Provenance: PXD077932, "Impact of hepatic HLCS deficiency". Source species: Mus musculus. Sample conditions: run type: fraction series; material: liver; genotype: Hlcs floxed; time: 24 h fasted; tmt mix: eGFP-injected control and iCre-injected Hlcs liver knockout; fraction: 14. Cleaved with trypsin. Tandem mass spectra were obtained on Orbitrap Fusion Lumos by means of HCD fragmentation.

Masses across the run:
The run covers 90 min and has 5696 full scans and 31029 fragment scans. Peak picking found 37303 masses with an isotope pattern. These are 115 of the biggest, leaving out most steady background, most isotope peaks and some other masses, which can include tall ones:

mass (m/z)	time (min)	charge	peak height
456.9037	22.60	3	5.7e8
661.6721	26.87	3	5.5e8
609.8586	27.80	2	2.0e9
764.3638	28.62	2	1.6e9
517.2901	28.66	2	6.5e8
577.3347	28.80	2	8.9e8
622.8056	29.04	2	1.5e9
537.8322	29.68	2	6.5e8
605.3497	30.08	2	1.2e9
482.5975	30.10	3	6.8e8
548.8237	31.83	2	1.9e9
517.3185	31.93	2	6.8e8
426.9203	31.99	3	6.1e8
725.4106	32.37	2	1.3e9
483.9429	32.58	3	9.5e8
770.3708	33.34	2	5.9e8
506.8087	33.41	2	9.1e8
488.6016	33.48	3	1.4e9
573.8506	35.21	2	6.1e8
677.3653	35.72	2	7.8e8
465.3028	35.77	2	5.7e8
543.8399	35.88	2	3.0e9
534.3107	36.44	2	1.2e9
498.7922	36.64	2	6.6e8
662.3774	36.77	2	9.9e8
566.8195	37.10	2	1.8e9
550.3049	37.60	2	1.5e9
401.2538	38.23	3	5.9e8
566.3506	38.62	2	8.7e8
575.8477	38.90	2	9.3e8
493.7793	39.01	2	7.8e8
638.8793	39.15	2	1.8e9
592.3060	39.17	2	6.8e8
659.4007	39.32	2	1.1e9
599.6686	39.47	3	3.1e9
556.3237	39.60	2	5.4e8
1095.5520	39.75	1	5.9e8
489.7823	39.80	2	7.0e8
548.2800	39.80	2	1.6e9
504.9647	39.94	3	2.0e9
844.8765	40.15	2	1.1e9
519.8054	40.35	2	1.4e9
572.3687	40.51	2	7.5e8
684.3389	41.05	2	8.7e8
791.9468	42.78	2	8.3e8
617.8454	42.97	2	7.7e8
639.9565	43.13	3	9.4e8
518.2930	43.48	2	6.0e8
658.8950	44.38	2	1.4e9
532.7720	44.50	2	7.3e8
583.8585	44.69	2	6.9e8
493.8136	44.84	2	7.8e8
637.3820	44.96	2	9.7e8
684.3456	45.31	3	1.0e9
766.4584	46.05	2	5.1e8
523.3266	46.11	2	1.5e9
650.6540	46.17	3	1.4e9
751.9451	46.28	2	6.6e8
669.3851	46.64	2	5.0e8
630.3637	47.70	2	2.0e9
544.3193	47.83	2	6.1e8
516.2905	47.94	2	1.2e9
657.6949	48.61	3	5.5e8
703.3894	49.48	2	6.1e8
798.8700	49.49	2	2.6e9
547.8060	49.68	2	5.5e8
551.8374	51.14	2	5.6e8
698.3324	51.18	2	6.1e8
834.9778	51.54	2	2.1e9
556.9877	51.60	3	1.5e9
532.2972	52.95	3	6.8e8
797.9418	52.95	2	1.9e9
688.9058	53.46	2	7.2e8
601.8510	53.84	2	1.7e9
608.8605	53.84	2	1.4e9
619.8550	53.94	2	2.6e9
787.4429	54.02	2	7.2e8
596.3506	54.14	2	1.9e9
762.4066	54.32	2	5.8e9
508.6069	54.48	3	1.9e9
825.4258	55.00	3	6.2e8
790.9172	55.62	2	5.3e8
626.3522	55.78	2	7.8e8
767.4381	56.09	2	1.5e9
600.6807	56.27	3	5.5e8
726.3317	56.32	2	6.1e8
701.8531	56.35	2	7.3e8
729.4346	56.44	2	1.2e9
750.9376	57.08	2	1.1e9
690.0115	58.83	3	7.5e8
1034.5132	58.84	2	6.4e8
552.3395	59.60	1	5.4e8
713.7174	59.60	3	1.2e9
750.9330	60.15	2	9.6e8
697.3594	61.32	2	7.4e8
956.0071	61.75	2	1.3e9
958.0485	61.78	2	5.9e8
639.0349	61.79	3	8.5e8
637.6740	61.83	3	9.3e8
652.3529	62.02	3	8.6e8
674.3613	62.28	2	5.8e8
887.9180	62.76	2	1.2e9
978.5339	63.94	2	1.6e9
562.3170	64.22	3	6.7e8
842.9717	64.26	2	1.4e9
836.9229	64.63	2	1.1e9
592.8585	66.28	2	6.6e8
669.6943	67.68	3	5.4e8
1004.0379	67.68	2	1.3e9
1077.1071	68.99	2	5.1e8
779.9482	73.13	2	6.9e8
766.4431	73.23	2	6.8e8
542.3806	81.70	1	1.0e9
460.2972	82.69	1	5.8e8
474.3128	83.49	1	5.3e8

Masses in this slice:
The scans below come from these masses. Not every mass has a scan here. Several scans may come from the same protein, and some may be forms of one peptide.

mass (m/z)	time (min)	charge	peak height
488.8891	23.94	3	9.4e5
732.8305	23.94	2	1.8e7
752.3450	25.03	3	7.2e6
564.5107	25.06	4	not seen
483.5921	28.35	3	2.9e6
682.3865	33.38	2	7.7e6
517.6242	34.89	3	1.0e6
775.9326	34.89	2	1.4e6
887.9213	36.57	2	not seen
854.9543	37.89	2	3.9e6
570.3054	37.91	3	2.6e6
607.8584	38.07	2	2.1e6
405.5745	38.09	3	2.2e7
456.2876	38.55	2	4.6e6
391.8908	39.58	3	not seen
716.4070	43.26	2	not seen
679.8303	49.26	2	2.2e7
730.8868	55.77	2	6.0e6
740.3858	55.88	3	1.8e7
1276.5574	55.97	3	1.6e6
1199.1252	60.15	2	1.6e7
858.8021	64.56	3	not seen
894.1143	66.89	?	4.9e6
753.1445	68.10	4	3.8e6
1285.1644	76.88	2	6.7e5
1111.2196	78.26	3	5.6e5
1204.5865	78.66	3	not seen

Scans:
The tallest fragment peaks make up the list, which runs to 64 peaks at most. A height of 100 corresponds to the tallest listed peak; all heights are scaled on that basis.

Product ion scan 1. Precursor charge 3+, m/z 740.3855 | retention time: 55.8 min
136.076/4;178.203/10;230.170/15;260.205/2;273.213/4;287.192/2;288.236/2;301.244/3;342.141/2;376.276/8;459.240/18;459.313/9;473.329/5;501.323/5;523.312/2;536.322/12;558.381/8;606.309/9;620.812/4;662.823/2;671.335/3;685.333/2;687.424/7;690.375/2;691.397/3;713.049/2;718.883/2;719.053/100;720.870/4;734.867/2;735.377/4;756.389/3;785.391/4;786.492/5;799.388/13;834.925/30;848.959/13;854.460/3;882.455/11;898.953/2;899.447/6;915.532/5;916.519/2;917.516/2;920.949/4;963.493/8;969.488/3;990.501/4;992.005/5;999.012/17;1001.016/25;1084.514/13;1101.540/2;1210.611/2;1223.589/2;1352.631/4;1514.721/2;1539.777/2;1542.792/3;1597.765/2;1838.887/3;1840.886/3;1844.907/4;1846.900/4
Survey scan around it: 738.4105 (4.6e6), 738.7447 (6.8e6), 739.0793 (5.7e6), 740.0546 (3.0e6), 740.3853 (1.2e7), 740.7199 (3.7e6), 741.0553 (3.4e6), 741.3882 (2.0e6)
Interpreted peaks: 136.076 Imm-Y, 230.170 tag ion, 287.192 b1, 376.276 y1, 459.240 b3, 459.313 y2-CH4SO, 523.312 y2, 558.381 y3-CH4SO, 606.309 b4, 620.812 b9²⁺, 685.333 b10²⁺, 687.424 y4-CH4SO, 719.053 precursor-CH4SO³⁺, 734.867 b11²⁺, 786.492 y5-CH4SO, 799.388 b12²⁺, 854.460 a6, 882.455 b6, 915.532 y6-CH4SO, 969.488 b7, 1084.514 b8, 1223.589 b9-NH3, 1352.631 b10-NH3, 1597.765 b12
Rank 1: [+229.1629]-GGDFLYSDREVEVM[+15.9949]K[+229.1629]
Probability: 0.99

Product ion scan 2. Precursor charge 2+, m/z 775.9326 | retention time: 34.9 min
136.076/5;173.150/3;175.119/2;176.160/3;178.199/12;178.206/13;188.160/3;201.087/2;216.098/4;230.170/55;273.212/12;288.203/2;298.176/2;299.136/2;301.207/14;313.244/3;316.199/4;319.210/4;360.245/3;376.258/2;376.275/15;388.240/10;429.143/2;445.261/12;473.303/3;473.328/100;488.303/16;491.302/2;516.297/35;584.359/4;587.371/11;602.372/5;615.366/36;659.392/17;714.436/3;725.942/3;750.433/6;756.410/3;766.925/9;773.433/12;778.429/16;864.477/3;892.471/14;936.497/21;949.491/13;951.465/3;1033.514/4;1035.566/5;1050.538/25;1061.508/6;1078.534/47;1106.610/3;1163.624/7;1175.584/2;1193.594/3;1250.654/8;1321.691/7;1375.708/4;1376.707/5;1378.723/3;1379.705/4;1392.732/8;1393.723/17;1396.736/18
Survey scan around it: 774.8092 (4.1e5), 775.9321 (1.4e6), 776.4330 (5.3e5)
Interpreted peaks: 136.076 Imm-Y, 216.098 internal-SGA, 230.170 tag ion, 273.212 a1, 301.207 b1, 360.245 a2, 376.275 y1, 388.240 b2, 445.261 b3, 473.328 y2, 488.303 a4, 516.297 b4, 584.359 y3-H2O, 587.371 a5, 602.372 y3, 615.366 b5, 659.392 y4, 750.433 a6, 756.410 y5-NH3, 766.925 precursor-H2O²⁺, 773.433 y5, 778.429 b6, 864.477 a7, 892.471 b7, 936.497 y6, 949.491 b8, 1035.566 y7, 1050.538 a9, 1061.508 b9-NH3, 1078.534 b9, 1106.610 y8, 1163.624 y9, 1175.584 b10, 1250.654 y10
Rank 1: [+229.1629]-ASGAVYNGEPK[+229.1629]
Probability: 0.99

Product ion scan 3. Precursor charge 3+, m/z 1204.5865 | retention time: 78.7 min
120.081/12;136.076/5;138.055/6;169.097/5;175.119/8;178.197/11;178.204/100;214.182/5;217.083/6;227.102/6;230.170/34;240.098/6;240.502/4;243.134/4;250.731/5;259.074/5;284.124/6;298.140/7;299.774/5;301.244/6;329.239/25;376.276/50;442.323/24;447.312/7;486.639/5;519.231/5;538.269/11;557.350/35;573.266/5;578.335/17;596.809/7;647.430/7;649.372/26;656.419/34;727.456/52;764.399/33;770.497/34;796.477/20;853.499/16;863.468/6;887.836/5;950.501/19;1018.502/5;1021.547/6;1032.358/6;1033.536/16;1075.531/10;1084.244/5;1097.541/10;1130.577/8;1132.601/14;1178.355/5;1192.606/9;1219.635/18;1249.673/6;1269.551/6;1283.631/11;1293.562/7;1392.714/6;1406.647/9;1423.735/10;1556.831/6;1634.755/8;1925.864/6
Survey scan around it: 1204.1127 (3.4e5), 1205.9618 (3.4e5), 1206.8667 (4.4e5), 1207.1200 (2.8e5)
Interpreted peaks: -
Rank 1: no peptide assigned

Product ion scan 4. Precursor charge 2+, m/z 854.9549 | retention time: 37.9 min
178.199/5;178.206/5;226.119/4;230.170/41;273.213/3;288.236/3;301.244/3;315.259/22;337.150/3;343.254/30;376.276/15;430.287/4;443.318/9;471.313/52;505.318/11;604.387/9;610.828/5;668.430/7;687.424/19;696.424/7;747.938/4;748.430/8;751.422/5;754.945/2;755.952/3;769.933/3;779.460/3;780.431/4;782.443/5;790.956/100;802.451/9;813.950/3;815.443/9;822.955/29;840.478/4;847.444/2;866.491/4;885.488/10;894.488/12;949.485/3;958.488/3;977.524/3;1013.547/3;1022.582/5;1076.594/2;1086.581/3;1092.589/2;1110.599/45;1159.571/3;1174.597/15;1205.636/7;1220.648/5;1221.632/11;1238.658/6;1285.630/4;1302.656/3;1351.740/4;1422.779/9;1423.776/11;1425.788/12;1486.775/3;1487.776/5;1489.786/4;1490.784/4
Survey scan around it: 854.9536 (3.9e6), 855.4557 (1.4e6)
Interpreted peaks: 230.170 tag ion, 315.259 a1, 343.254 b1, 376.276 y1, 443.318 a2, 471.313 b2, 505.318 y2, 604.387 y3, 668.430 a4, 687.424 y4-CH4SO, 696.424 b4, 751.422 y4, 779.460 b5-CH4SO, 802.451 y5-CH4SO, 822.955 precursor-CH4SO²⁺, 894.488 b6-CH4SO, 949.485 y6-CH4SO, 958.488 b6, 1174.597 y8-CH4SO, 1302.656 y9-CH4SO
Rank 1: [+229.1629]-IQPQM[+15.9949]DM[+15.9949]VEK[+229.1629]
Probability: 0.99

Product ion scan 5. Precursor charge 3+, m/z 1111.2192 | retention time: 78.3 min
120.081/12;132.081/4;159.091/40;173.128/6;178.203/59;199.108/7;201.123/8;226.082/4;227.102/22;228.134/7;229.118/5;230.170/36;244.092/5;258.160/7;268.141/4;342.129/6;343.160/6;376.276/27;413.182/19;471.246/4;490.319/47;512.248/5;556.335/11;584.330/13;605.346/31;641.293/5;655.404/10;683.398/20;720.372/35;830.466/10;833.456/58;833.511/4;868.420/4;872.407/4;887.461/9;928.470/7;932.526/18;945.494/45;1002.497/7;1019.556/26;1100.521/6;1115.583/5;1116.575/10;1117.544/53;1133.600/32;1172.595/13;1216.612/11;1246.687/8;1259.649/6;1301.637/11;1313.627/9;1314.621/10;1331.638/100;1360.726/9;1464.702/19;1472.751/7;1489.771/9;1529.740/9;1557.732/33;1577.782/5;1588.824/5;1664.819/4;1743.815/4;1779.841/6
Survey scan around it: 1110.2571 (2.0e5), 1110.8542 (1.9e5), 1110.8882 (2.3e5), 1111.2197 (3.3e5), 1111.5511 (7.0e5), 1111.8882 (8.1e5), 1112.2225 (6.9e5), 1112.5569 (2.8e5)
Interpreted peaks: 120.081 Imm-F, 159.091 Imm-W, 199.108 internal-PE-CO, 201.123 internal-VE-CO, 226.082 internal-EN-H2O, 227.102 internal-PE, 228.134 internal-NL, 229.118 internal-VE, 230.170 tag ion, 244.092 internal-EN, 268.141 b2-NH3, 342.129 internal-DPE, 343.160 internal-VEN, 376.276 y1, 413.182 internal-PEW, 471.246 b3, 490.319 y2, 512.248 internal-PEWV, 556.335 a4, 584.330 b4, 605.346 y3, 641.293 internal-PEWVE, 655.404 a5, 683.398 b5, 720.372 y4, 830.466 b6, 833.456 y5, 872.407 b14²⁺, 928.470 b7-NH3, 932.526 y6, 945.494 b7, 1019.556 y7, 1100.521 b9-NH3, 1115.583 y8-H2O, 1116.575 y8-NH3, 1117.544 b9, 1133.600 y8, 1216.612 b10, 1246.687 y9, 1313.627 b11-H2O, 1314.621 b11-NH3, 1331.638 b11, 1360.726 y10, 1472.751 y11-NH3, 1489.771 y11, 1529.740 a13, 1557.732 b13, 1588.824 y12, 1743.815 b14
Rank 1: RQWIVFDGDVDPEWVENLNSVLDDNK[+229.1629]
Probability: 0.99

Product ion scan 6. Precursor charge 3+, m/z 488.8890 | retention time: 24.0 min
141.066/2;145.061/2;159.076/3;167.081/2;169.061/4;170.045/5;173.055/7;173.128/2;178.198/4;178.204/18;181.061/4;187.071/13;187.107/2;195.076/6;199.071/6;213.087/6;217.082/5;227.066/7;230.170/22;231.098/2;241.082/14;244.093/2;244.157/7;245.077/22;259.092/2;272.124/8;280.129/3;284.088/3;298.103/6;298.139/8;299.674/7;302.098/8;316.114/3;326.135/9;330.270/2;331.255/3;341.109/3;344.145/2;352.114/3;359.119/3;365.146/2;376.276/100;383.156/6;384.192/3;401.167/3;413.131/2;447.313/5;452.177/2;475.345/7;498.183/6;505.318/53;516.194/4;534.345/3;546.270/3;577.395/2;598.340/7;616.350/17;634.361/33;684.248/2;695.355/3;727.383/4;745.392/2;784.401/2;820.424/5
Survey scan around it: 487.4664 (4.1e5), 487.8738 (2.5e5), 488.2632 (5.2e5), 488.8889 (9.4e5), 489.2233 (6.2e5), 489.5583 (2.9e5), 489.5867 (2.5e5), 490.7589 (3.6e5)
Interpreted peaks: 145.061 internal-GD-CO, 159.076 internal-EG-CO, 169.061 internal-EG-H2O, 173.055 internal-GD, 187.071 internal-EG, 217.082 a2, 227.066 b2-H2O, 230.170 tag ion, 231.098 internal-EE-CO, 241.082 internal-EE-H2O, 244.157 y2-H2O²⁺, 245.077 b2, 259.092 internal-EE, 272.124 internal-DVG, 284.088 internal-GDE-H2O, 298.103 internal-EGE-H2O, 302.098 internal-GDE, 316.114 internal-EGE, 326.135 b3-H2O, 344.145 b3, 359.119 internal-GDEG, 376.276 y1, 383.156 b4-H2O, 401.167 b4, 498.183 b5-H2O, 505.318 y2, 516.194 b5, 616.350 y3-H2O, 634.361 y3, 684.248 b7-H2O, 745.392 y4-H2O, 820.424 y5
Rank 1: EDVGDEGEEEK[+229.1629]
Probability: 0.99

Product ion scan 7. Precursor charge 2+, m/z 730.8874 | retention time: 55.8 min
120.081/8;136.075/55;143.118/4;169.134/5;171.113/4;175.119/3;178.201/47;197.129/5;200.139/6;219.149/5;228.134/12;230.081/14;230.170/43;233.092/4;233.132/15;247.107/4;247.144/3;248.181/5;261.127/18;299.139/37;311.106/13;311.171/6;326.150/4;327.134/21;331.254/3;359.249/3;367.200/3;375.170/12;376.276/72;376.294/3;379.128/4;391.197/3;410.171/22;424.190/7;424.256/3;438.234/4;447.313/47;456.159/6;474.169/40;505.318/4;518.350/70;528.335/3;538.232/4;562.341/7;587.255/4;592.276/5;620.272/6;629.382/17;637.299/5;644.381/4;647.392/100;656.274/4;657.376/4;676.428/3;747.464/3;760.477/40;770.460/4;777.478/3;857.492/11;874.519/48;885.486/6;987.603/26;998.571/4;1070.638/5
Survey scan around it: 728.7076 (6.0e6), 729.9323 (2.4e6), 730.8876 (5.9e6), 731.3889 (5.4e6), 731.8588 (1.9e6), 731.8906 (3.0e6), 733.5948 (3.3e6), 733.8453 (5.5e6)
Interpreted peaks: 136.075 Imm-Y, 200.139 internal-LN-CO, 228.134 internal-LN, 230.170 tag ion, 233.132 internal-M[+15.9949]L-CO, 261.127 internal-M[+15.9949]L, 299.139 a2, 311.106 internal-YM[+15.9949], 327.134 b2, 359.249 y1-NH3, 375.170 internal-M[+15.9949]LN, 376.276 y1, 410.171 b3-CH4SO, 424.190 internal-YM[+15.9949]L, 447.313 y2, 456.159 b3-H2O, 474.169 b3, 518.350 y3, 538.232 internal-YM[+15.9949]LN, 587.255 b4, 629.382 y4-H2O, 637.299 b5-CH4SO, 647.392 y4, 760.477 y5, 857.492 y6-NH3, 874.519 y6, 987.603 y7, 1070.638 y8-CH4SO
Rank 1: YYM[+15.9949]LNIEAAK[+229.1629]
Probability: 0.99

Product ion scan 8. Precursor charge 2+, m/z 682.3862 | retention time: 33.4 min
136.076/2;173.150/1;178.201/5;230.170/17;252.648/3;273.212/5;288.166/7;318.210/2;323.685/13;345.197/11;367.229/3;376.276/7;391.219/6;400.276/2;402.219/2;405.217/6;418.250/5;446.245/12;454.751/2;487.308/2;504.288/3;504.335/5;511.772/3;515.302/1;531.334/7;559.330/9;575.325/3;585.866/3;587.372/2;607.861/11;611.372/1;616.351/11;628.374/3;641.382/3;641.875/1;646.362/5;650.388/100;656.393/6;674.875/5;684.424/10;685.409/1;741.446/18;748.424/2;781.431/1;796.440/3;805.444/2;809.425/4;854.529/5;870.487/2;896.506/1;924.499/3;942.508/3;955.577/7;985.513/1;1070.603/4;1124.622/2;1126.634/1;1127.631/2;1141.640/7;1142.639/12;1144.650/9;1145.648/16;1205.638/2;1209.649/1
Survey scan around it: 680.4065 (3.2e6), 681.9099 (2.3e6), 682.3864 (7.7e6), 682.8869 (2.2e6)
Interpreted peaks: 230.170 tag ion, 345.197 b1, 376.276 y1, 418.250 a2, 446.245 b2, 487.308 y2-NH3, 504.335 y2, 531.334 a3, 559.330 b3, 587.372 y3-CH4SO, 616.351 b4, 650.388 precursor-CH4SO²⁺, 684.424 y4-CH4SO, 741.446 y5-CH4SO, 748.424 y4, 796.440 b6-CH4SO, 805.444 y5, 854.529 y6-CH4SO, 924.499 b7-CH4SO, 955.577 y7-CH4SO
Rank 1: [+229.1629]-DTLGPM[+15.9949]QK[+229.1629]
Probability: 0.99

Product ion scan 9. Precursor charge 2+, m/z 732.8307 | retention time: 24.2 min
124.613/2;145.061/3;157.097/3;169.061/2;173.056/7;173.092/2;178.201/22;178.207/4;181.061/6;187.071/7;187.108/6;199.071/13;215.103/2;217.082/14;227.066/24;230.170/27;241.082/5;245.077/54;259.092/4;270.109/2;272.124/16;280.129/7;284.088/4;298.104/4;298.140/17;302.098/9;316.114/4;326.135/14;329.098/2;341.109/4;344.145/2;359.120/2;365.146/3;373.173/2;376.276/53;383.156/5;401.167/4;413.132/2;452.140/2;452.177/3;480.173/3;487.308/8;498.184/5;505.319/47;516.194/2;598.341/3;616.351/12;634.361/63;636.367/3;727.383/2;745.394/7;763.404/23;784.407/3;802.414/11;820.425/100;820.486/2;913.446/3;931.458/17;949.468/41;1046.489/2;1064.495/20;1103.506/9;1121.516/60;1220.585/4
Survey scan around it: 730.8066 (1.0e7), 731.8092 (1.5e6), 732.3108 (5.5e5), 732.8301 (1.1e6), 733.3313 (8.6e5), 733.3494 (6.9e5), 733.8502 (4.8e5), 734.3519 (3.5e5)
The same neutral mass as scan 6, in a different charge state and at about the same time. The peaks in common include scan 6's b2, b3, b4, b5, y1, y2, y3 and y5.
Interpreted peaks: 145.061 internal-GD-CO, 157.097 internal-VG, 169.061 internal-EG-H2O, 173.056 internal-GD, 187.071 internal-EG, 187.108 internal-DV-CO, 215.103 internal-DV, 217.082 a2, 227.066 b2-H2O, 230.170 tag ion, 241.082 internal-EE-H2O, 245.077 b2, 259.092 internal-EE, 272.124 internal-DVG, 284.088 internal-GDE-H2O, 298.104 internal-EGE-H2O, 302.098 internal-GDE, 316.114 internal-EGE, 326.135 b3-H2O, 344.145 b3, 359.120 internal-GDEG, 373.173 a4, 376.276 y1, 383.156 b4-H2O, 401.167 b4, 487.308 y2-H2O, 498.184 b5-H2O, 505.319 y2, 516.194 b5, 616.351 y3-H2O, 634.361 y3, 745.394 y4-H2O, 763.404 y4, 802.414 y5-H2O, 820.425 y5, 931.458 y6-H2O, 949.468 y6, 1046.489 y7-H2O, 1064.495 y7, 1103.506 y8-H2O, 1121.516 y8, 1220.585 y9
Rank 1: EDVGDEGEEEK[+229.1629]
Probability: 0.99

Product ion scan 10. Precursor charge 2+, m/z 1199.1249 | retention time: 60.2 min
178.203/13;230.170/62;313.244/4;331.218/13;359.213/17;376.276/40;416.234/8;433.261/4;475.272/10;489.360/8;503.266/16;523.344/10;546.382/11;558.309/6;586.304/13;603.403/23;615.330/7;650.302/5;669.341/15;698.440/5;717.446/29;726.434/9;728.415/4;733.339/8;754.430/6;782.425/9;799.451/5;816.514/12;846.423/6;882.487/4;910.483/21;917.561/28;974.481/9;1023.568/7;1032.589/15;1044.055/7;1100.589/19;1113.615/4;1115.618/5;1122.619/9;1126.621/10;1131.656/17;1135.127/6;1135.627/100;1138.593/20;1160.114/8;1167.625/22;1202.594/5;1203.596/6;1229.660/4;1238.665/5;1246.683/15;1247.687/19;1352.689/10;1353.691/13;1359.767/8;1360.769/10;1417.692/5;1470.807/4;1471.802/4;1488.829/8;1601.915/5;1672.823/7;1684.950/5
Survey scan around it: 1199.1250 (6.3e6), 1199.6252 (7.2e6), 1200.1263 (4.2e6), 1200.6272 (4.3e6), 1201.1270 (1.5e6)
Interpreted peaks: 230.170 tag ion, 331.218 a1, 359.213 b1, 376.276 y1, 416.234 b2, 475.272 a3, 489.360 y2, 503.266 b3, 546.382 y3, 586.304 b4-CH4SO, 603.403 y4, 615.330 y10-NH3²⁺, 650.302 b4, 717.446 y5, 733.339 b5-CH4SO, 816.514 y6, 846.423 b6-CH4SO, 917.561 y7, 974.481 b7-CH4SO, 1032.589 y8, 1131.656 y9, 1202.594 b9-CH4SO, 1203.596 b9-CH4SO M+1, 1229.660 y10-NH3, 1246.683 y10, 1247.687 y10 M+1, 1359.767 y11, 1360.769 y11 M+1, 1470.807 y12-NH3, 1471.802 y12-NH3 M+1
Rank 1: [+229.1629]-EGSM[+15.9949]M[+15.9949]LQIDVDTVNGGLK[+229.1629]
Probability: 0.99

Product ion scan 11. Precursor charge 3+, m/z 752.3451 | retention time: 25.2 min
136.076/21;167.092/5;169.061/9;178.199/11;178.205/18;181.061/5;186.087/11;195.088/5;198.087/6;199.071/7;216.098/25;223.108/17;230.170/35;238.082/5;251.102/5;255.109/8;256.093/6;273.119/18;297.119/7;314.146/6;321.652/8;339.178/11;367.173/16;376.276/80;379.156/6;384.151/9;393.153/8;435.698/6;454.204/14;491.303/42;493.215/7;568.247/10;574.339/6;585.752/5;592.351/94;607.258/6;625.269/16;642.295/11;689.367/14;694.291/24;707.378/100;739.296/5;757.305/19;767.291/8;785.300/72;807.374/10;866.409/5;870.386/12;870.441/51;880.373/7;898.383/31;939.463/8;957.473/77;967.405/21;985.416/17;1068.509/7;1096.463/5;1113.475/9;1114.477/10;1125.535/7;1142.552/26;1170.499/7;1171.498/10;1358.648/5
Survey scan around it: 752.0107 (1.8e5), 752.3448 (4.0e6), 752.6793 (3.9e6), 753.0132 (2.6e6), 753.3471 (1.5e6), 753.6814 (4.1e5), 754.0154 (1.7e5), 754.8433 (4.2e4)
Interpreted peaks: 136.076 Imm-Y, 167.092 internal-GH-CO, 186.087 internal-QG, 195.088 internal-GH, 198.087 internal-SQ-H2O, 216.098 internal-SQ, 223.108 internal-SY-CO, 230.170 tag ion, 251.102 internal-SY, 255.109 internal-SQG-H2O, 273.119 internal-SQG, 314.146 internal-QGQ, 339.178 a4, 367.173 b4, 376.276 y1, 384.151 b9-H2O²⁺, 393.153 b9²⁺, 454.204 b5, 491.303 y2, 493.215 b11²⁺, 568.247 b7, 574.339 y3-H2O, 585.752 b13²⁺, 592.351 y3, 607.258 b8-H2O, 625.269 b8, 689.367 y4-H2O, 707.378 y4, 757.305 a9, 767.291 b9-H2O, 785.300 b9, 807.374 y12-NH3²⁺, 870.386 a10, 870.441 y5, 880.373 b10-H2O, 898.383 b10, 939.463 y6-H2O, 957.473 y6, 967.405 b11-H2O, 985.416 b11, 1068.509 y7-NH3, 1113.475 b12, 1114.477 b12 M+1, 1125.535 y8-NH3, 1142.552 y8, 1170.499 b13, 1171.498 b13 M+1
Rank 1: ATGHSGGGC[+57.0215]ISQGQSYDTDK[+229.1629]
Probability: 0.99

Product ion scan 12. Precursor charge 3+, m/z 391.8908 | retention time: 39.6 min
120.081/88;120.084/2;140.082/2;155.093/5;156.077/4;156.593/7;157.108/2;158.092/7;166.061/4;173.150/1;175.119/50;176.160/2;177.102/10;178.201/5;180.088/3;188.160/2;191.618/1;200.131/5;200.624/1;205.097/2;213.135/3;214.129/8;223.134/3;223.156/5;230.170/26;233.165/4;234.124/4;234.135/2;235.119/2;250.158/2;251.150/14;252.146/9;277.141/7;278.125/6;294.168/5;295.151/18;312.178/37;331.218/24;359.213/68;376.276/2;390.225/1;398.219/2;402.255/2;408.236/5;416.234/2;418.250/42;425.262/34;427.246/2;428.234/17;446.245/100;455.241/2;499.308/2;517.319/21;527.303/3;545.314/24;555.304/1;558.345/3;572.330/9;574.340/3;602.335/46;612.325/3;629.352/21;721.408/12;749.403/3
Interpreted peaks: 120.081 Imm-F, 156.593 y2²⁺, 157.108 y1-H2O, 158.092 y1-NH3, 175.119 y1, 177.102 internal-GF-CO, 205.097 internal-GF, 213.135 y3²⁺, 223.156 internal-LH-CO, 230.170 tag ion, 251.150 internal-LH, 294.168 y2-H2O, 295.151 y2-NH3, 312.178 y2, 331.218 a1, 359.213 b1, 398.219 internal-FLH, 418.250 a2, 425.262 y3, 428.234 b2-H2O, 446.245 b2, 455.241 internal-GFLH, 517.319 a3, 527.303 b3-H2O, 545.314 b3, 555.304 y4-NH3, 572.330 y4, 574.340 a4, 602.335 b4, 612.325 y5-NH3, 629.352 y5, 721.408 a5, 749.403 b5
Rank 1: [+229.1629]-ESVGFLHR
Probability: 0.99

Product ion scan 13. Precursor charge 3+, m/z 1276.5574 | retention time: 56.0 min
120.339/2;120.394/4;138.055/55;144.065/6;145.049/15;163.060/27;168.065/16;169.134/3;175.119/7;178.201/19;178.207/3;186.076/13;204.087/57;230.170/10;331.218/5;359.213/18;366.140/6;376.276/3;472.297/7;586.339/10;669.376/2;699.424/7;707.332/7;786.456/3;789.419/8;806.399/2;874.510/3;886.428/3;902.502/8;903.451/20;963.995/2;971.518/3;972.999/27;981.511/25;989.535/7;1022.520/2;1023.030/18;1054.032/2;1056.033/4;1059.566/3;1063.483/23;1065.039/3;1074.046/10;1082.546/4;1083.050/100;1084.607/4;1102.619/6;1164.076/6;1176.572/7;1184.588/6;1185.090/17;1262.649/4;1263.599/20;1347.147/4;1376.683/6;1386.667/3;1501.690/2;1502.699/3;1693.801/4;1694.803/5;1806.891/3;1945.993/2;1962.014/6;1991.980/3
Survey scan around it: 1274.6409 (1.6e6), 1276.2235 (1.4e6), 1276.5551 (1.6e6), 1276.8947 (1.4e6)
Interpreted peaks: 138.055 HexNAc fragment, 144.065 HexNAc fragment, 168.065 HexNAc-2H2O, 175.119 y1, 186.076 HexNAc-H2O, 204.087 HexNAc, 230.170 tag ion, 331.218 a1, 359.213 b1, 366.140 HexHexNAc, 472.297 b2, 586.339 b3, 699.424 b4, 707.332 y6, 786.456 b5, 806.399 y7, 886.428 y8-NH3, 903.451 y8, 981.511 Y0²⁺, 1059.566 b7, 1063.483 y9, 1083.050 Y1²⁺, 1176.572 y10, 1184.588 Y2²⁺, 1185.090 Y2²⁺ M+1, 1263.599 y11, 1376.683 y12, 1962.014 Y0
Rank 1: [+229.1629]-ELN[+1864.6342]ISIC[+57.0215]PVSQTSER as its M+1 isotope
Probability: 0.90

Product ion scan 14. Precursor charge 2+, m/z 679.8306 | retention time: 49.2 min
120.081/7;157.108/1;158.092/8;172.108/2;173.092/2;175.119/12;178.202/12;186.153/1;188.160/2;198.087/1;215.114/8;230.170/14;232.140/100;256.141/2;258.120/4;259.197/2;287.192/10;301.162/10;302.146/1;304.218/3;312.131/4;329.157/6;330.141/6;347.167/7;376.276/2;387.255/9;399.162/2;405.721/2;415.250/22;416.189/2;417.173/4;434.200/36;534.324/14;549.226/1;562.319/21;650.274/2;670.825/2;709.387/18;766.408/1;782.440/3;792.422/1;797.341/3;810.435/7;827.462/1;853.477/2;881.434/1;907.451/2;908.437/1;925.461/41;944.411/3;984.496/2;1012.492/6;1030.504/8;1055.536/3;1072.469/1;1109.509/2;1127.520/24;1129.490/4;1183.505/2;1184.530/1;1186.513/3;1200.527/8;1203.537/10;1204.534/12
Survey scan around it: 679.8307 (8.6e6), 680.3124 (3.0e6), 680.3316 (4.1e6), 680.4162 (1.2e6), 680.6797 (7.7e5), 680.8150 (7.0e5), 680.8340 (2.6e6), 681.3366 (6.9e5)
Interpreted peaks: 120.081 Imm-F, 157.108 y1-H2O, 158.092 y1-NH3, 175.119 y1, 215.114 y2-NH3, 230.170 tag ion, 232.140 y2, 259.197 a1, 287.192 b1, 329.157 y3-H2O, 330.141 y3-NH3, 347.167 y3, 387.255 a2, 415.250 b2, 416.189 y4-H2O, 417.173 y4-NH3, 434.200 y4, 534.324 a3, 549.226 y5, 562.319 b3, 650.274 y6, 670.825 precursor-H2O²⁺, 709.387 b4, 782.440 a5, 792.422 b5-H2O, 797.341 y7, 810.435 b5, 907.451 b6-H2O, 908.437 b6-NH3, 925.461 b6, 944.411 y8, 984.496 a7, 1012.492 b7, 1072.469 y9, 1109.509 b8-H2O, 1127.520 b8
Rank 1: [+229.1629]-GQFFTDSN[+0.9840]GR
Probability: 0.99

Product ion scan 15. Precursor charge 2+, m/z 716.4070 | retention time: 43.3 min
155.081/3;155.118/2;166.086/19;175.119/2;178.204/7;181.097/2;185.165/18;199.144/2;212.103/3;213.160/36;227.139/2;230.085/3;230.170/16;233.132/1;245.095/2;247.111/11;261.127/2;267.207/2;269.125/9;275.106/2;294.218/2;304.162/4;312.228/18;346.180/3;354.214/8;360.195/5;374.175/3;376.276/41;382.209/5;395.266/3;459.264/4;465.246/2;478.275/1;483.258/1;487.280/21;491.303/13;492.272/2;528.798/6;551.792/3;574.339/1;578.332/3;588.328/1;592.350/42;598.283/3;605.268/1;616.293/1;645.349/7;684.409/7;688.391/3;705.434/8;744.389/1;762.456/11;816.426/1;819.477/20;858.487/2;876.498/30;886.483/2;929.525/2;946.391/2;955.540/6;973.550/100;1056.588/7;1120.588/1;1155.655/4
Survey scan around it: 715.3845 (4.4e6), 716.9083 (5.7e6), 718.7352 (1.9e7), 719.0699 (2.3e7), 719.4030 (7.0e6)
Interpreted peaks: 155.081 internal-PG, 185.165 a2, 199.144 internal-VV, 212.103 internal-PGG, 213.160 b2, 230.170 tag ion, 245.095 internal-M[+15.9949]P, 247.111 internal-VM[+15.9949], 269.125 internal-PGGG, 294.218 b3-H2O, 312.228 b3, 346.180 internal-VVM[+15.9949], 376.276 y1, 382.209 internal-PGGGI, 395.266 b4-CH4SO, 459.264 b4, 478.275 y8-H2O²⁺, 483.258 internal-PGGGIT, 487.280 y8²⁺, 491.303 y2, 551.792 y9-H2O²⁺, 574.339 y3-H2O, 592.350 y3, 684.409 precursor-CH4SO²⁺, 705.434 y4, 762.456 y5, 819.477 y6, 858.487 y7-H2O, 876.498 y7, 955.540 y8-H2O, 973.550 y8, 1056.588 y9-CH4SO, 1120.588 y9, 1155.655 y10-CH4SO
Rank 1: IVVM[+15.9949]PGGGITDK[+229.1629]
Probability: 0.99

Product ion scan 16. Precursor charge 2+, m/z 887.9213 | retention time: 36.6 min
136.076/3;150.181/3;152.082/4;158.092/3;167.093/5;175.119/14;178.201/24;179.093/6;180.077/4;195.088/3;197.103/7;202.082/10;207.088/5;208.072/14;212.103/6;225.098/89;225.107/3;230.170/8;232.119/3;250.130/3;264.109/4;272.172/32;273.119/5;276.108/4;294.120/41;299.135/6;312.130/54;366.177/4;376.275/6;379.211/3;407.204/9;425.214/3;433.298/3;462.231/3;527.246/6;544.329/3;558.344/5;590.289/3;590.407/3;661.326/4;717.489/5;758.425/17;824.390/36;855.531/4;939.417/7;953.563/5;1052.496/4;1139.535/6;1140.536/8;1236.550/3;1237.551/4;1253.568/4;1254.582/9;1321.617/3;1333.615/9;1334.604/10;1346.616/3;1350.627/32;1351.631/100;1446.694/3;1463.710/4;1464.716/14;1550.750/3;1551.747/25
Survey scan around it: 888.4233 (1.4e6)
Interpreted peaks: 136.076 Imm-Y, 158.092 y1-NH3, 175.119 y1, 197.103 a2, 202.082 internal-NS, 207.088 b2-H2O, 212.103 internal-PN, 225.098 b2, 294.120 b3-H2O, 299.135 internal-PNS, 312.130 b3, 407.204 b4-H2O, 425.214 b4, 462.231 y4, 527.246 internal-PNSLD, 590.289 y5, 661.326 y6, 824.390 y7, 939.417 y8, 1052.496 y9, 1139.535 y10, 1140.536 y10 M+1, 1236.550 y11-NH3, 1253.568 y11, 1350.627 y12, 1446.694 y13-NH3, 1463.710 y13, 1550.750 y14
Rank 1: SHSLPNSLDYAQASER
Probability: 0.99

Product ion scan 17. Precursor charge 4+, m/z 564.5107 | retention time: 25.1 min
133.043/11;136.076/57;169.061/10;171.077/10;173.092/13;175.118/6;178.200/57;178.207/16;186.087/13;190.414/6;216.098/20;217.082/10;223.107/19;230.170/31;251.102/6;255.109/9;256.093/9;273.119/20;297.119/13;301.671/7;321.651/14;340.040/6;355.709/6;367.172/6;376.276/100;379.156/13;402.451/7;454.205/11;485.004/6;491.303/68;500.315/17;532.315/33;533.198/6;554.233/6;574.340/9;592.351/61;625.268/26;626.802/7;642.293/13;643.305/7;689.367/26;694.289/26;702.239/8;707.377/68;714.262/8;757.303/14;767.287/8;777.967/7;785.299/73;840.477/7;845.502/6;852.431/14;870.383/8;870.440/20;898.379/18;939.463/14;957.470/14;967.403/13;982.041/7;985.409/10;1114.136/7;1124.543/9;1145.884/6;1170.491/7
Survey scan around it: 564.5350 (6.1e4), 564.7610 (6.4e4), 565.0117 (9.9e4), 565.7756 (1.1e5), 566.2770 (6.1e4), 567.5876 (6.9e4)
The same neutral mass as scan 11, in a different charge state and at about the same time. The peaks in common include that scan's b11, b13, y1, y2, y3, y4, y5 and y6.
Interpreted peaks: 133.043 Imm-C(cam), 136.076 Imm-Y, 173.092 b2, 186.087 internal-QG, 216.098 internal-SQ, 217.082 internal-DT, 223.107 internal-SY-CO, 230.170 tag ion, 251.102 internal-SY, 255.109 internal-SQG-H2O, 273.119 internal-SQG, 367.172 b4, 376.276 y1, 454.205 b5, 491.303 y2, 574.340 y3-H2O, 592.351 y3, 625.268 b8, 626.802 y9-H2O²⁺, 689.367 y4-H2O, 707.377 y4, 757.303 a9, 767.287 b9-H2O, 785.299 b9, 852.431 y5-H2O, 870.383 a10, 870.440 y5, 898.379 b10, 939.463 y6-H2O, 957.470 y6, 967.403 b11-H2O, 985.409 b11, 1124.543 y8-H2O, 1170.491 b13
Rank 1: ATGHSGGGC[+57.0215]ISQGQSYDTDK[+229.1629]
Probability: 0.99

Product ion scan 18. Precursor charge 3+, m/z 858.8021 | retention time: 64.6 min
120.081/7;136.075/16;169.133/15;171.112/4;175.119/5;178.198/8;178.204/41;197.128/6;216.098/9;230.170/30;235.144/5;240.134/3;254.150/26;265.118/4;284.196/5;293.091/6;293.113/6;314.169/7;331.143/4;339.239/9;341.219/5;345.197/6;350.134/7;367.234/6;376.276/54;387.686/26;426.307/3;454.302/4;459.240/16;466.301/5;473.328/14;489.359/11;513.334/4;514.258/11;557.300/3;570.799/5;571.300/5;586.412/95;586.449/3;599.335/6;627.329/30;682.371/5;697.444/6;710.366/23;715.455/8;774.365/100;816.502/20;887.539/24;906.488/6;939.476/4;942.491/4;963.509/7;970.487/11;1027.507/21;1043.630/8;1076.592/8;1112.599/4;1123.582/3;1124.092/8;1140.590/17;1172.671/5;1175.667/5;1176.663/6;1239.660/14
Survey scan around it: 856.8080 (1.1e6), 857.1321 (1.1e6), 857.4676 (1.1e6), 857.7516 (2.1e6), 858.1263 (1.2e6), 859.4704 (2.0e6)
Interpreted peaks: 136.075 Imm-Y, 169.133 internal-PV-CO, 171.112 internal-GL, 197.128 internal-PV, 230.170 tag ion, 254.150 internal-PVG, 265.118 internal-YE-CO, 293.113 internal-YE, 345.197 b1, 350.134 internal-YEG, 367.234 internal-PVGL, 376.276 y1, 459.240 b2, 466.301 internal-PVGLV, 489.359 y2, 586.412 y3, 599.335 a4, 627.329 b4, 697.444 y4-H2O, 710.366 b5-CH4SO, 715.455 y4, 774.365 b5, 816.502 y5, 887.539 y6, 906.488 b7-CH4SO, 942.491 a7, 963.509 b8-CH4SO, 970.487 b7, 1027.507 b8, 1043.630 y8, 1076.592 b9-CH4SO, 1112.599 a9, 1140.590 b9, 1172.671 y9, 1175.667 b10-CH4SO, 1176.663 b10-CH4SO M+1, 1239.660 b10
Rank 1: [+229.1629]-DNPAM[+15.9949]PVGLVYEGVATEPLK[+229.1629]
Probability: 0.99

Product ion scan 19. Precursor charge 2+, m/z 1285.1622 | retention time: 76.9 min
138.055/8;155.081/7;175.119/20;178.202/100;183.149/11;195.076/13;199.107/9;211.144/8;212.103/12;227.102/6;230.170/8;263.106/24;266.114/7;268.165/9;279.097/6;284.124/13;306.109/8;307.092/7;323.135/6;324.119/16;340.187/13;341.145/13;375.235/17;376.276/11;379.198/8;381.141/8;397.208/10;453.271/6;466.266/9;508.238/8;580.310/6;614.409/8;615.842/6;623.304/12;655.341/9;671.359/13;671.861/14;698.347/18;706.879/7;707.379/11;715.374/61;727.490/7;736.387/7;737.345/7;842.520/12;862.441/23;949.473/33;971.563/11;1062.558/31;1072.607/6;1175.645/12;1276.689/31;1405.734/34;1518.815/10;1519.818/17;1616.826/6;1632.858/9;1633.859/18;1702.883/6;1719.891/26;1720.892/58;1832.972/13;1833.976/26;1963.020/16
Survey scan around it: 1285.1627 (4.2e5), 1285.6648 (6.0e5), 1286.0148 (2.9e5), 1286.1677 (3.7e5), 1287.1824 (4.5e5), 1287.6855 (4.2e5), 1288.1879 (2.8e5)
Interpreted peaks: 155.081 internal-GP, 175.119 y1, 183.149 internal-PL-CO, 195.076 b2-NH3, 199.107 internal-PE-CO, 211.144 internal-PL, 212.103 b2, 227.102 internal-PE, 266.114 internal-PEG-H2O, 268.165 internal-GPL, 284.124 internal-PEG, 323.135 b3-H2O, 324.119 b3-NH3, 340.187 internal-PLE, 341.145 b3, 375.235 y3, 381.141 b4-NH3, 397.208 internal-EGPL, 453.271 internal-PLEI, 623.304 internal-PEGPLE, 698.347 y7-NH3, 715.374 y7, 737.345 b7, 862.441 y8, 949.473 y9, 1062.558 y10, 1175.645 y11, 1276.689 y12, 1405.734 y13, 1518.815 y14, 1519.818 y14 M+1, 1632.858 y15, 1633.859 y15 M+1, 1719.891 y16, 1832.972 y17, 1833.976 y17 M+1
Rank 1: NPEGPLEISNLETIISFPGGESLR
Probability: 0.99

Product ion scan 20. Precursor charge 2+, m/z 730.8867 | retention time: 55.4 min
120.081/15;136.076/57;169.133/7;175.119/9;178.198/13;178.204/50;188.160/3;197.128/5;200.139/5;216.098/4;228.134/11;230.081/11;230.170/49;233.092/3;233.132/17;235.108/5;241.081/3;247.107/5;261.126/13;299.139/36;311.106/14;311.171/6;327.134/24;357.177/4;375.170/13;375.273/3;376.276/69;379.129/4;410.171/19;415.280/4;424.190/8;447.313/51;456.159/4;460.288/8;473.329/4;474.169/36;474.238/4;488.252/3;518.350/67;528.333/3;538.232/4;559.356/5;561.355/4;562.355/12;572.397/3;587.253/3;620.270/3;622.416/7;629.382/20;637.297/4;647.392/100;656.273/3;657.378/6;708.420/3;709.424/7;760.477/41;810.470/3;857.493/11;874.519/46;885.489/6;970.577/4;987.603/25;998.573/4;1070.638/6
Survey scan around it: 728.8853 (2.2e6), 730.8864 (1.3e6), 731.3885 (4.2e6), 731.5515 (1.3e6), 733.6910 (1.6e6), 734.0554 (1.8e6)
Same precursor as scan 7 and at about the same time. Recurring here: that scan's b4, y1, y2, y3, y4, y5, y6 and y7.
Interpreted peaks: 136.076 Imm-Y, 200.139 internal-LN-CO, 228.134 internal-LN, 230.170 tag ion, 233.132 internal-M[+15.9949]L-CO, 261.126 internal-M[+15.9949]L, 299.139 a2, 311.106 internal-YM[+15.9949], 327.134 b2, 357.177 internal-NIE, 375.170 internal-M[+15.9949]LN, 376.276 y1, 410.171 b3-CH4SO, 424.190 internal-YM[+15.9949]L, 447.313 y2, 456.159 b3-H2O, 474.169 b3, 488.252 internal-M[+15.9949]LNI, 518.350 y3, 538.232 internal-YM[+15.9949]LN, 587.253 b4, 629.382 y4-H2O, 637.297 b5-CH4SO, 647.392 y4, 760.477 y5, 857.493 y6-NH3, 874.519 y6, 970.577 y7-NH3, 987.603 y7, 1070.638 y8-CH4SO
Rank 1: YYM[+15.9949]LNIEAAK[+229.1629]
Probability: 0.99

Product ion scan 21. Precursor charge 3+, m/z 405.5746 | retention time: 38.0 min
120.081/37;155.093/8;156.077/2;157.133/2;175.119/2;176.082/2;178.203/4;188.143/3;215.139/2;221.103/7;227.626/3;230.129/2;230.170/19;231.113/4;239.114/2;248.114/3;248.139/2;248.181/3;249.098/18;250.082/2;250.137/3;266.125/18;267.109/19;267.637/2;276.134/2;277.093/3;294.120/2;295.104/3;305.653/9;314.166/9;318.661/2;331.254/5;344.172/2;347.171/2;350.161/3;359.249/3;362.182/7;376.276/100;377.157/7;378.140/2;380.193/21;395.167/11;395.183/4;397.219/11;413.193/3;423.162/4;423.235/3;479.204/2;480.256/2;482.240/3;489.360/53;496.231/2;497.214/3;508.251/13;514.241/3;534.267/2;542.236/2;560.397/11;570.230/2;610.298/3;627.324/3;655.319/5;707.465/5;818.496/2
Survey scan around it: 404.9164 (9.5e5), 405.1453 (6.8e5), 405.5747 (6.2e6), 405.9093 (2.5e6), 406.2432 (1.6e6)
Interpreted peaks: 120.081 Imm-F, 215.139 a2, 230.170 tag ion, 239.114 internal-EH-CO, 248.139 internal-QF-CO, 249.098 internal-EH-H2O, 266.125 internal-HQ, 267.109 internal-EH, 276.134 internal-QF, 347.171 internal-QFA, 359.249 y1-NH3, 362.182 b3-H2O, 376.276 y1, 377.157 internal-EHQ-H2O, 380.193 b3, 395.167 internal-EHQ, 413.193 internal-HQF, 480.256 a4, 489.360 y2, 508.251 b4, 542.236 internal-EHQF, 560.397 y3, 627.324 a5, 655.319 b5, 707.465 y4, 818.496 y5-NH3
Rank 1: LEHQFALK[+229.1629]
Probability: 0.99

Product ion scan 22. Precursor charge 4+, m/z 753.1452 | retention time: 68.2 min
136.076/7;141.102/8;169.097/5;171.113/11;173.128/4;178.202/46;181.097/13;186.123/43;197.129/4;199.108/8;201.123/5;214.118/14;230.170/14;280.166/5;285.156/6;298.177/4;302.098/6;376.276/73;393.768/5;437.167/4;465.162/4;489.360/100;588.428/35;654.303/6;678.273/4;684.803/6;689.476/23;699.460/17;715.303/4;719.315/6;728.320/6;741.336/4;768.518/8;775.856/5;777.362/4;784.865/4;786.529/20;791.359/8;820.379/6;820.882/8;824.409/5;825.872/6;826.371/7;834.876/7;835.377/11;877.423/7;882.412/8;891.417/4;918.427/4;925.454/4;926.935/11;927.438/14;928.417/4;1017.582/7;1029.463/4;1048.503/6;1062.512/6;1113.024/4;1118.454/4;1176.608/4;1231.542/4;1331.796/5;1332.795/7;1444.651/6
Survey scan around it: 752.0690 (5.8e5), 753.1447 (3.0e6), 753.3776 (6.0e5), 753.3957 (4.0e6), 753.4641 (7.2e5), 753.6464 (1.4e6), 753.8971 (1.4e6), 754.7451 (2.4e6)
Interpreted peaks: 136.076 Imm-Y, 171.113 internal-VA, 173.128 internal-SL-CO, 181.097 internal-PT-H2O, 186.123 a2, 199.108 internal-PT, 201.123 internal-SL, 214.118 b2, 230.170 tag ion, 280.166 internal-PTV-H2O, 285.156 b3, 298.177 internal-PTV, 302.098 internal-ADD, 376.276 y1, 393.768 y5²⁺, 465.162 internal-ADDY, 489.360 y2, 588.428 y3, 678.273 b6, 689.476 y4, 768.518 y5-H2O, 786.529 y5, 791.359 b7, 825.872 b15-H2O²⁺, 826.371 b15-H2O²⁺ M+1, 834.876 b15²⁺, 835.377 b15²⁺ M+1, 882.412 b16-H2O²⁺, 891.417 b16²⁺, 918.427 b17-NH3²⁺, 926.935 b17²⁺, 927.438 b17²⁺ M+1, 928.417 b8, 1029.463 b9, 1444.651 b13
Rank 1: NVADDYIHTAAC[+57.0215]LHSLALEEPTVIK[+229.1629]
Probability: 0.99

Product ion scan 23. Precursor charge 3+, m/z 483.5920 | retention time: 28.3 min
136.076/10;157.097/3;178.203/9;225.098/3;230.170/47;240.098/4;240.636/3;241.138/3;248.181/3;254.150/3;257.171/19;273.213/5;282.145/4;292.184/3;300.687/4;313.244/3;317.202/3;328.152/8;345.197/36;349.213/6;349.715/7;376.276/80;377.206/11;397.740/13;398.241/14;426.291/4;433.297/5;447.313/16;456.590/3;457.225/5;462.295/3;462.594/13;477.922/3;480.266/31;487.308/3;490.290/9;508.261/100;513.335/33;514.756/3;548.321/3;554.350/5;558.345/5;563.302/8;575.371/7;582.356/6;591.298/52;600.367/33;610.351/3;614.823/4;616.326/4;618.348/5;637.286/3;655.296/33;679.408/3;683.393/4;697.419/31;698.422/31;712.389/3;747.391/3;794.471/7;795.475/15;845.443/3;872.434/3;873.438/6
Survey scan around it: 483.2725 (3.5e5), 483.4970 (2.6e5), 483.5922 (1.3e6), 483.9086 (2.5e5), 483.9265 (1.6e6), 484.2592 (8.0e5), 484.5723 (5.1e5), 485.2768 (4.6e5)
Interpreted peaks: 136.076 Imm-Y, 225.098 internal-SH, 230.170 tag ion, 257.171 y2²⁺, 282.145 internal-PPS, 300.687 y3²⁺, 317.202 a1, 345.197 b1, 349.213 y4²⁺, 376.276 y1, 397.740 y5²⁺, 480.266 a2, 508.261 b2, 513.335 y2, 582.356 y3-H2O, 591.298 b3-CH4SO, 600.367 y3, 637.286 b3-H2O, 655.296 b3, 679.408 y4-H2O, 697.419 y4, 794.471 y5, 872.434 b6-CH4SO
Rank 1: [+229.1629]-DYM[+15.9949]PPSHK[+229.1629]
Probability: 0.99

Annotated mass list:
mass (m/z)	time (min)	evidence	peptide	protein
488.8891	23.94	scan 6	EDVGDEGEEEK[+229.1629]	Dync1h1
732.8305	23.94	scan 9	EDVGDEGEEEK[+229.1629]	Dync1h1
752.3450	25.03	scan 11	ATGHSGGGC[+57.0215]ISQGQSYDTDK[+229.1629]	Fn3krp
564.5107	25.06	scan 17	ATGHSGGGC[+57.0215]ISQGQSYDTDK[+229.1629]	Fn3krp
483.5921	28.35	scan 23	[+229.1629]-DYM[+15.9949]PPSHK[+229.1629]	Ido2
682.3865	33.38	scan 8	[+229.1629]-DTLGPM[+15.9949]QK[+229.1629]	Eif3g
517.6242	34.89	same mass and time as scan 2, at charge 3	[+229.1629]-ASGAVYNGEPK[+229.1629]	Sgpl1
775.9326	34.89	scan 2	[+229.1629]-ASGAVYNGEPK[+229.1629]	Sgpl1
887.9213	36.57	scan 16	SHSLPNSLDYAQASER	Rmdn3
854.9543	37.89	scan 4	[+229.1629]-IQPQM[+15.9949]DM[+15.9949]VEK[+229.1629]	Fn3krp
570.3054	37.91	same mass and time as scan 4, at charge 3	[+229.1629]-IQPQM[+15.9949]DM[+15.9949]VEK[+229.1629]	Fn3krp
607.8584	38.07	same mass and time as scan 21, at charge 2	LEHQFALK[+229.1629]	Man2b1
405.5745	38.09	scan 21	LEHQFALK[+229.1629]	Man2b1
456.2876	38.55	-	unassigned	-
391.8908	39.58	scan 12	[+229.1629]-ESVGFLHR	Ido2
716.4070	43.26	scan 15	IVVM[+15.9949]PGGGITDK[+229.1629]	Cutc
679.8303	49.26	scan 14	[+229.1629]-GQFFTDSN[+0.9840]GR	Man2b1
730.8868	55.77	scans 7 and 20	YYM[+15.9949]LNIEAAK[+229.1629]	Snx5
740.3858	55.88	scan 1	[+229.1629]-GGDFLYSDREVEVM[+15.9949]K[+229.1629]	Cutc
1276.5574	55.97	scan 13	[+229.1629]-ELN[+1864.6342]ISIC[+57.0215]PVSQTSER as its M+1 isotope	Man2b1
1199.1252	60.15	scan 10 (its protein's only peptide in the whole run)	[+229.1629]-EGSM[+15.9949]M[+15.9949]LQIDVDTVNGGLK[+229.1629]	Selenbp1 (rests on one peptide)
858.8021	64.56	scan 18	[+229.1629]-DNPAM[+15.9949]PVGLVYEGVATEPLK[+229.1629]	Ido2
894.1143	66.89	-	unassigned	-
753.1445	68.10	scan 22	NVADDYIHTAAC[+57.0215]LHSLALEEPTVIK[+229.1629]	Snx5
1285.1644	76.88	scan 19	NPEGPLEISNLETIISFPGGESLR	Ido2
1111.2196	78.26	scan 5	RQWIVFDGDVDPEWVENLNSVLDDNK[+229.1629]	Dync1h1
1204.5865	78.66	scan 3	unassigned	-

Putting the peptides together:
- Scans 1 and 15: 2 peptides of Copper homeostasis protein cutC homolog (Cutc, Q9D8X1). These scans cover residues 85-99 and 195-206 of its 272 residues.
- Scans 4, 11 and 17: 2 peptides of Ketosamine-3-kinase (Fn3krp, Q8K274). These scans cover residues 16-35 and 173-182 of its 309 residues.
- Scans 5, 6 and 9: 2 peptides of Cytoplasmic dynein 1 heavy chain 1 (Dync1h1, Q9JHU4). These scans cover residues 84-94 and 2296-2321 of its 4644 residues.
- Scans 7, 20 and 22: 2 peptides of Sorting nexin-5 (Snx5, Q9D8U8). These scans cover residues 239-263 and 297-306 of its 404 residues.
- Scans 12, 18, 19 and 23: 4 peptides of Indoleamine 2,3-dioxygenase 2 (Ido2, Q8R0V5). These scans cover residues 142-165, 243-262, 288-295 and 298-305 of its 405 residues.
- Scans 13, 14 and 21: 3 peptides of Lysosomal alpha-mannosidase (Man2b1, O09159). These scans cover residues 495-509, 742-751 and 918-925 of its 1013 residues.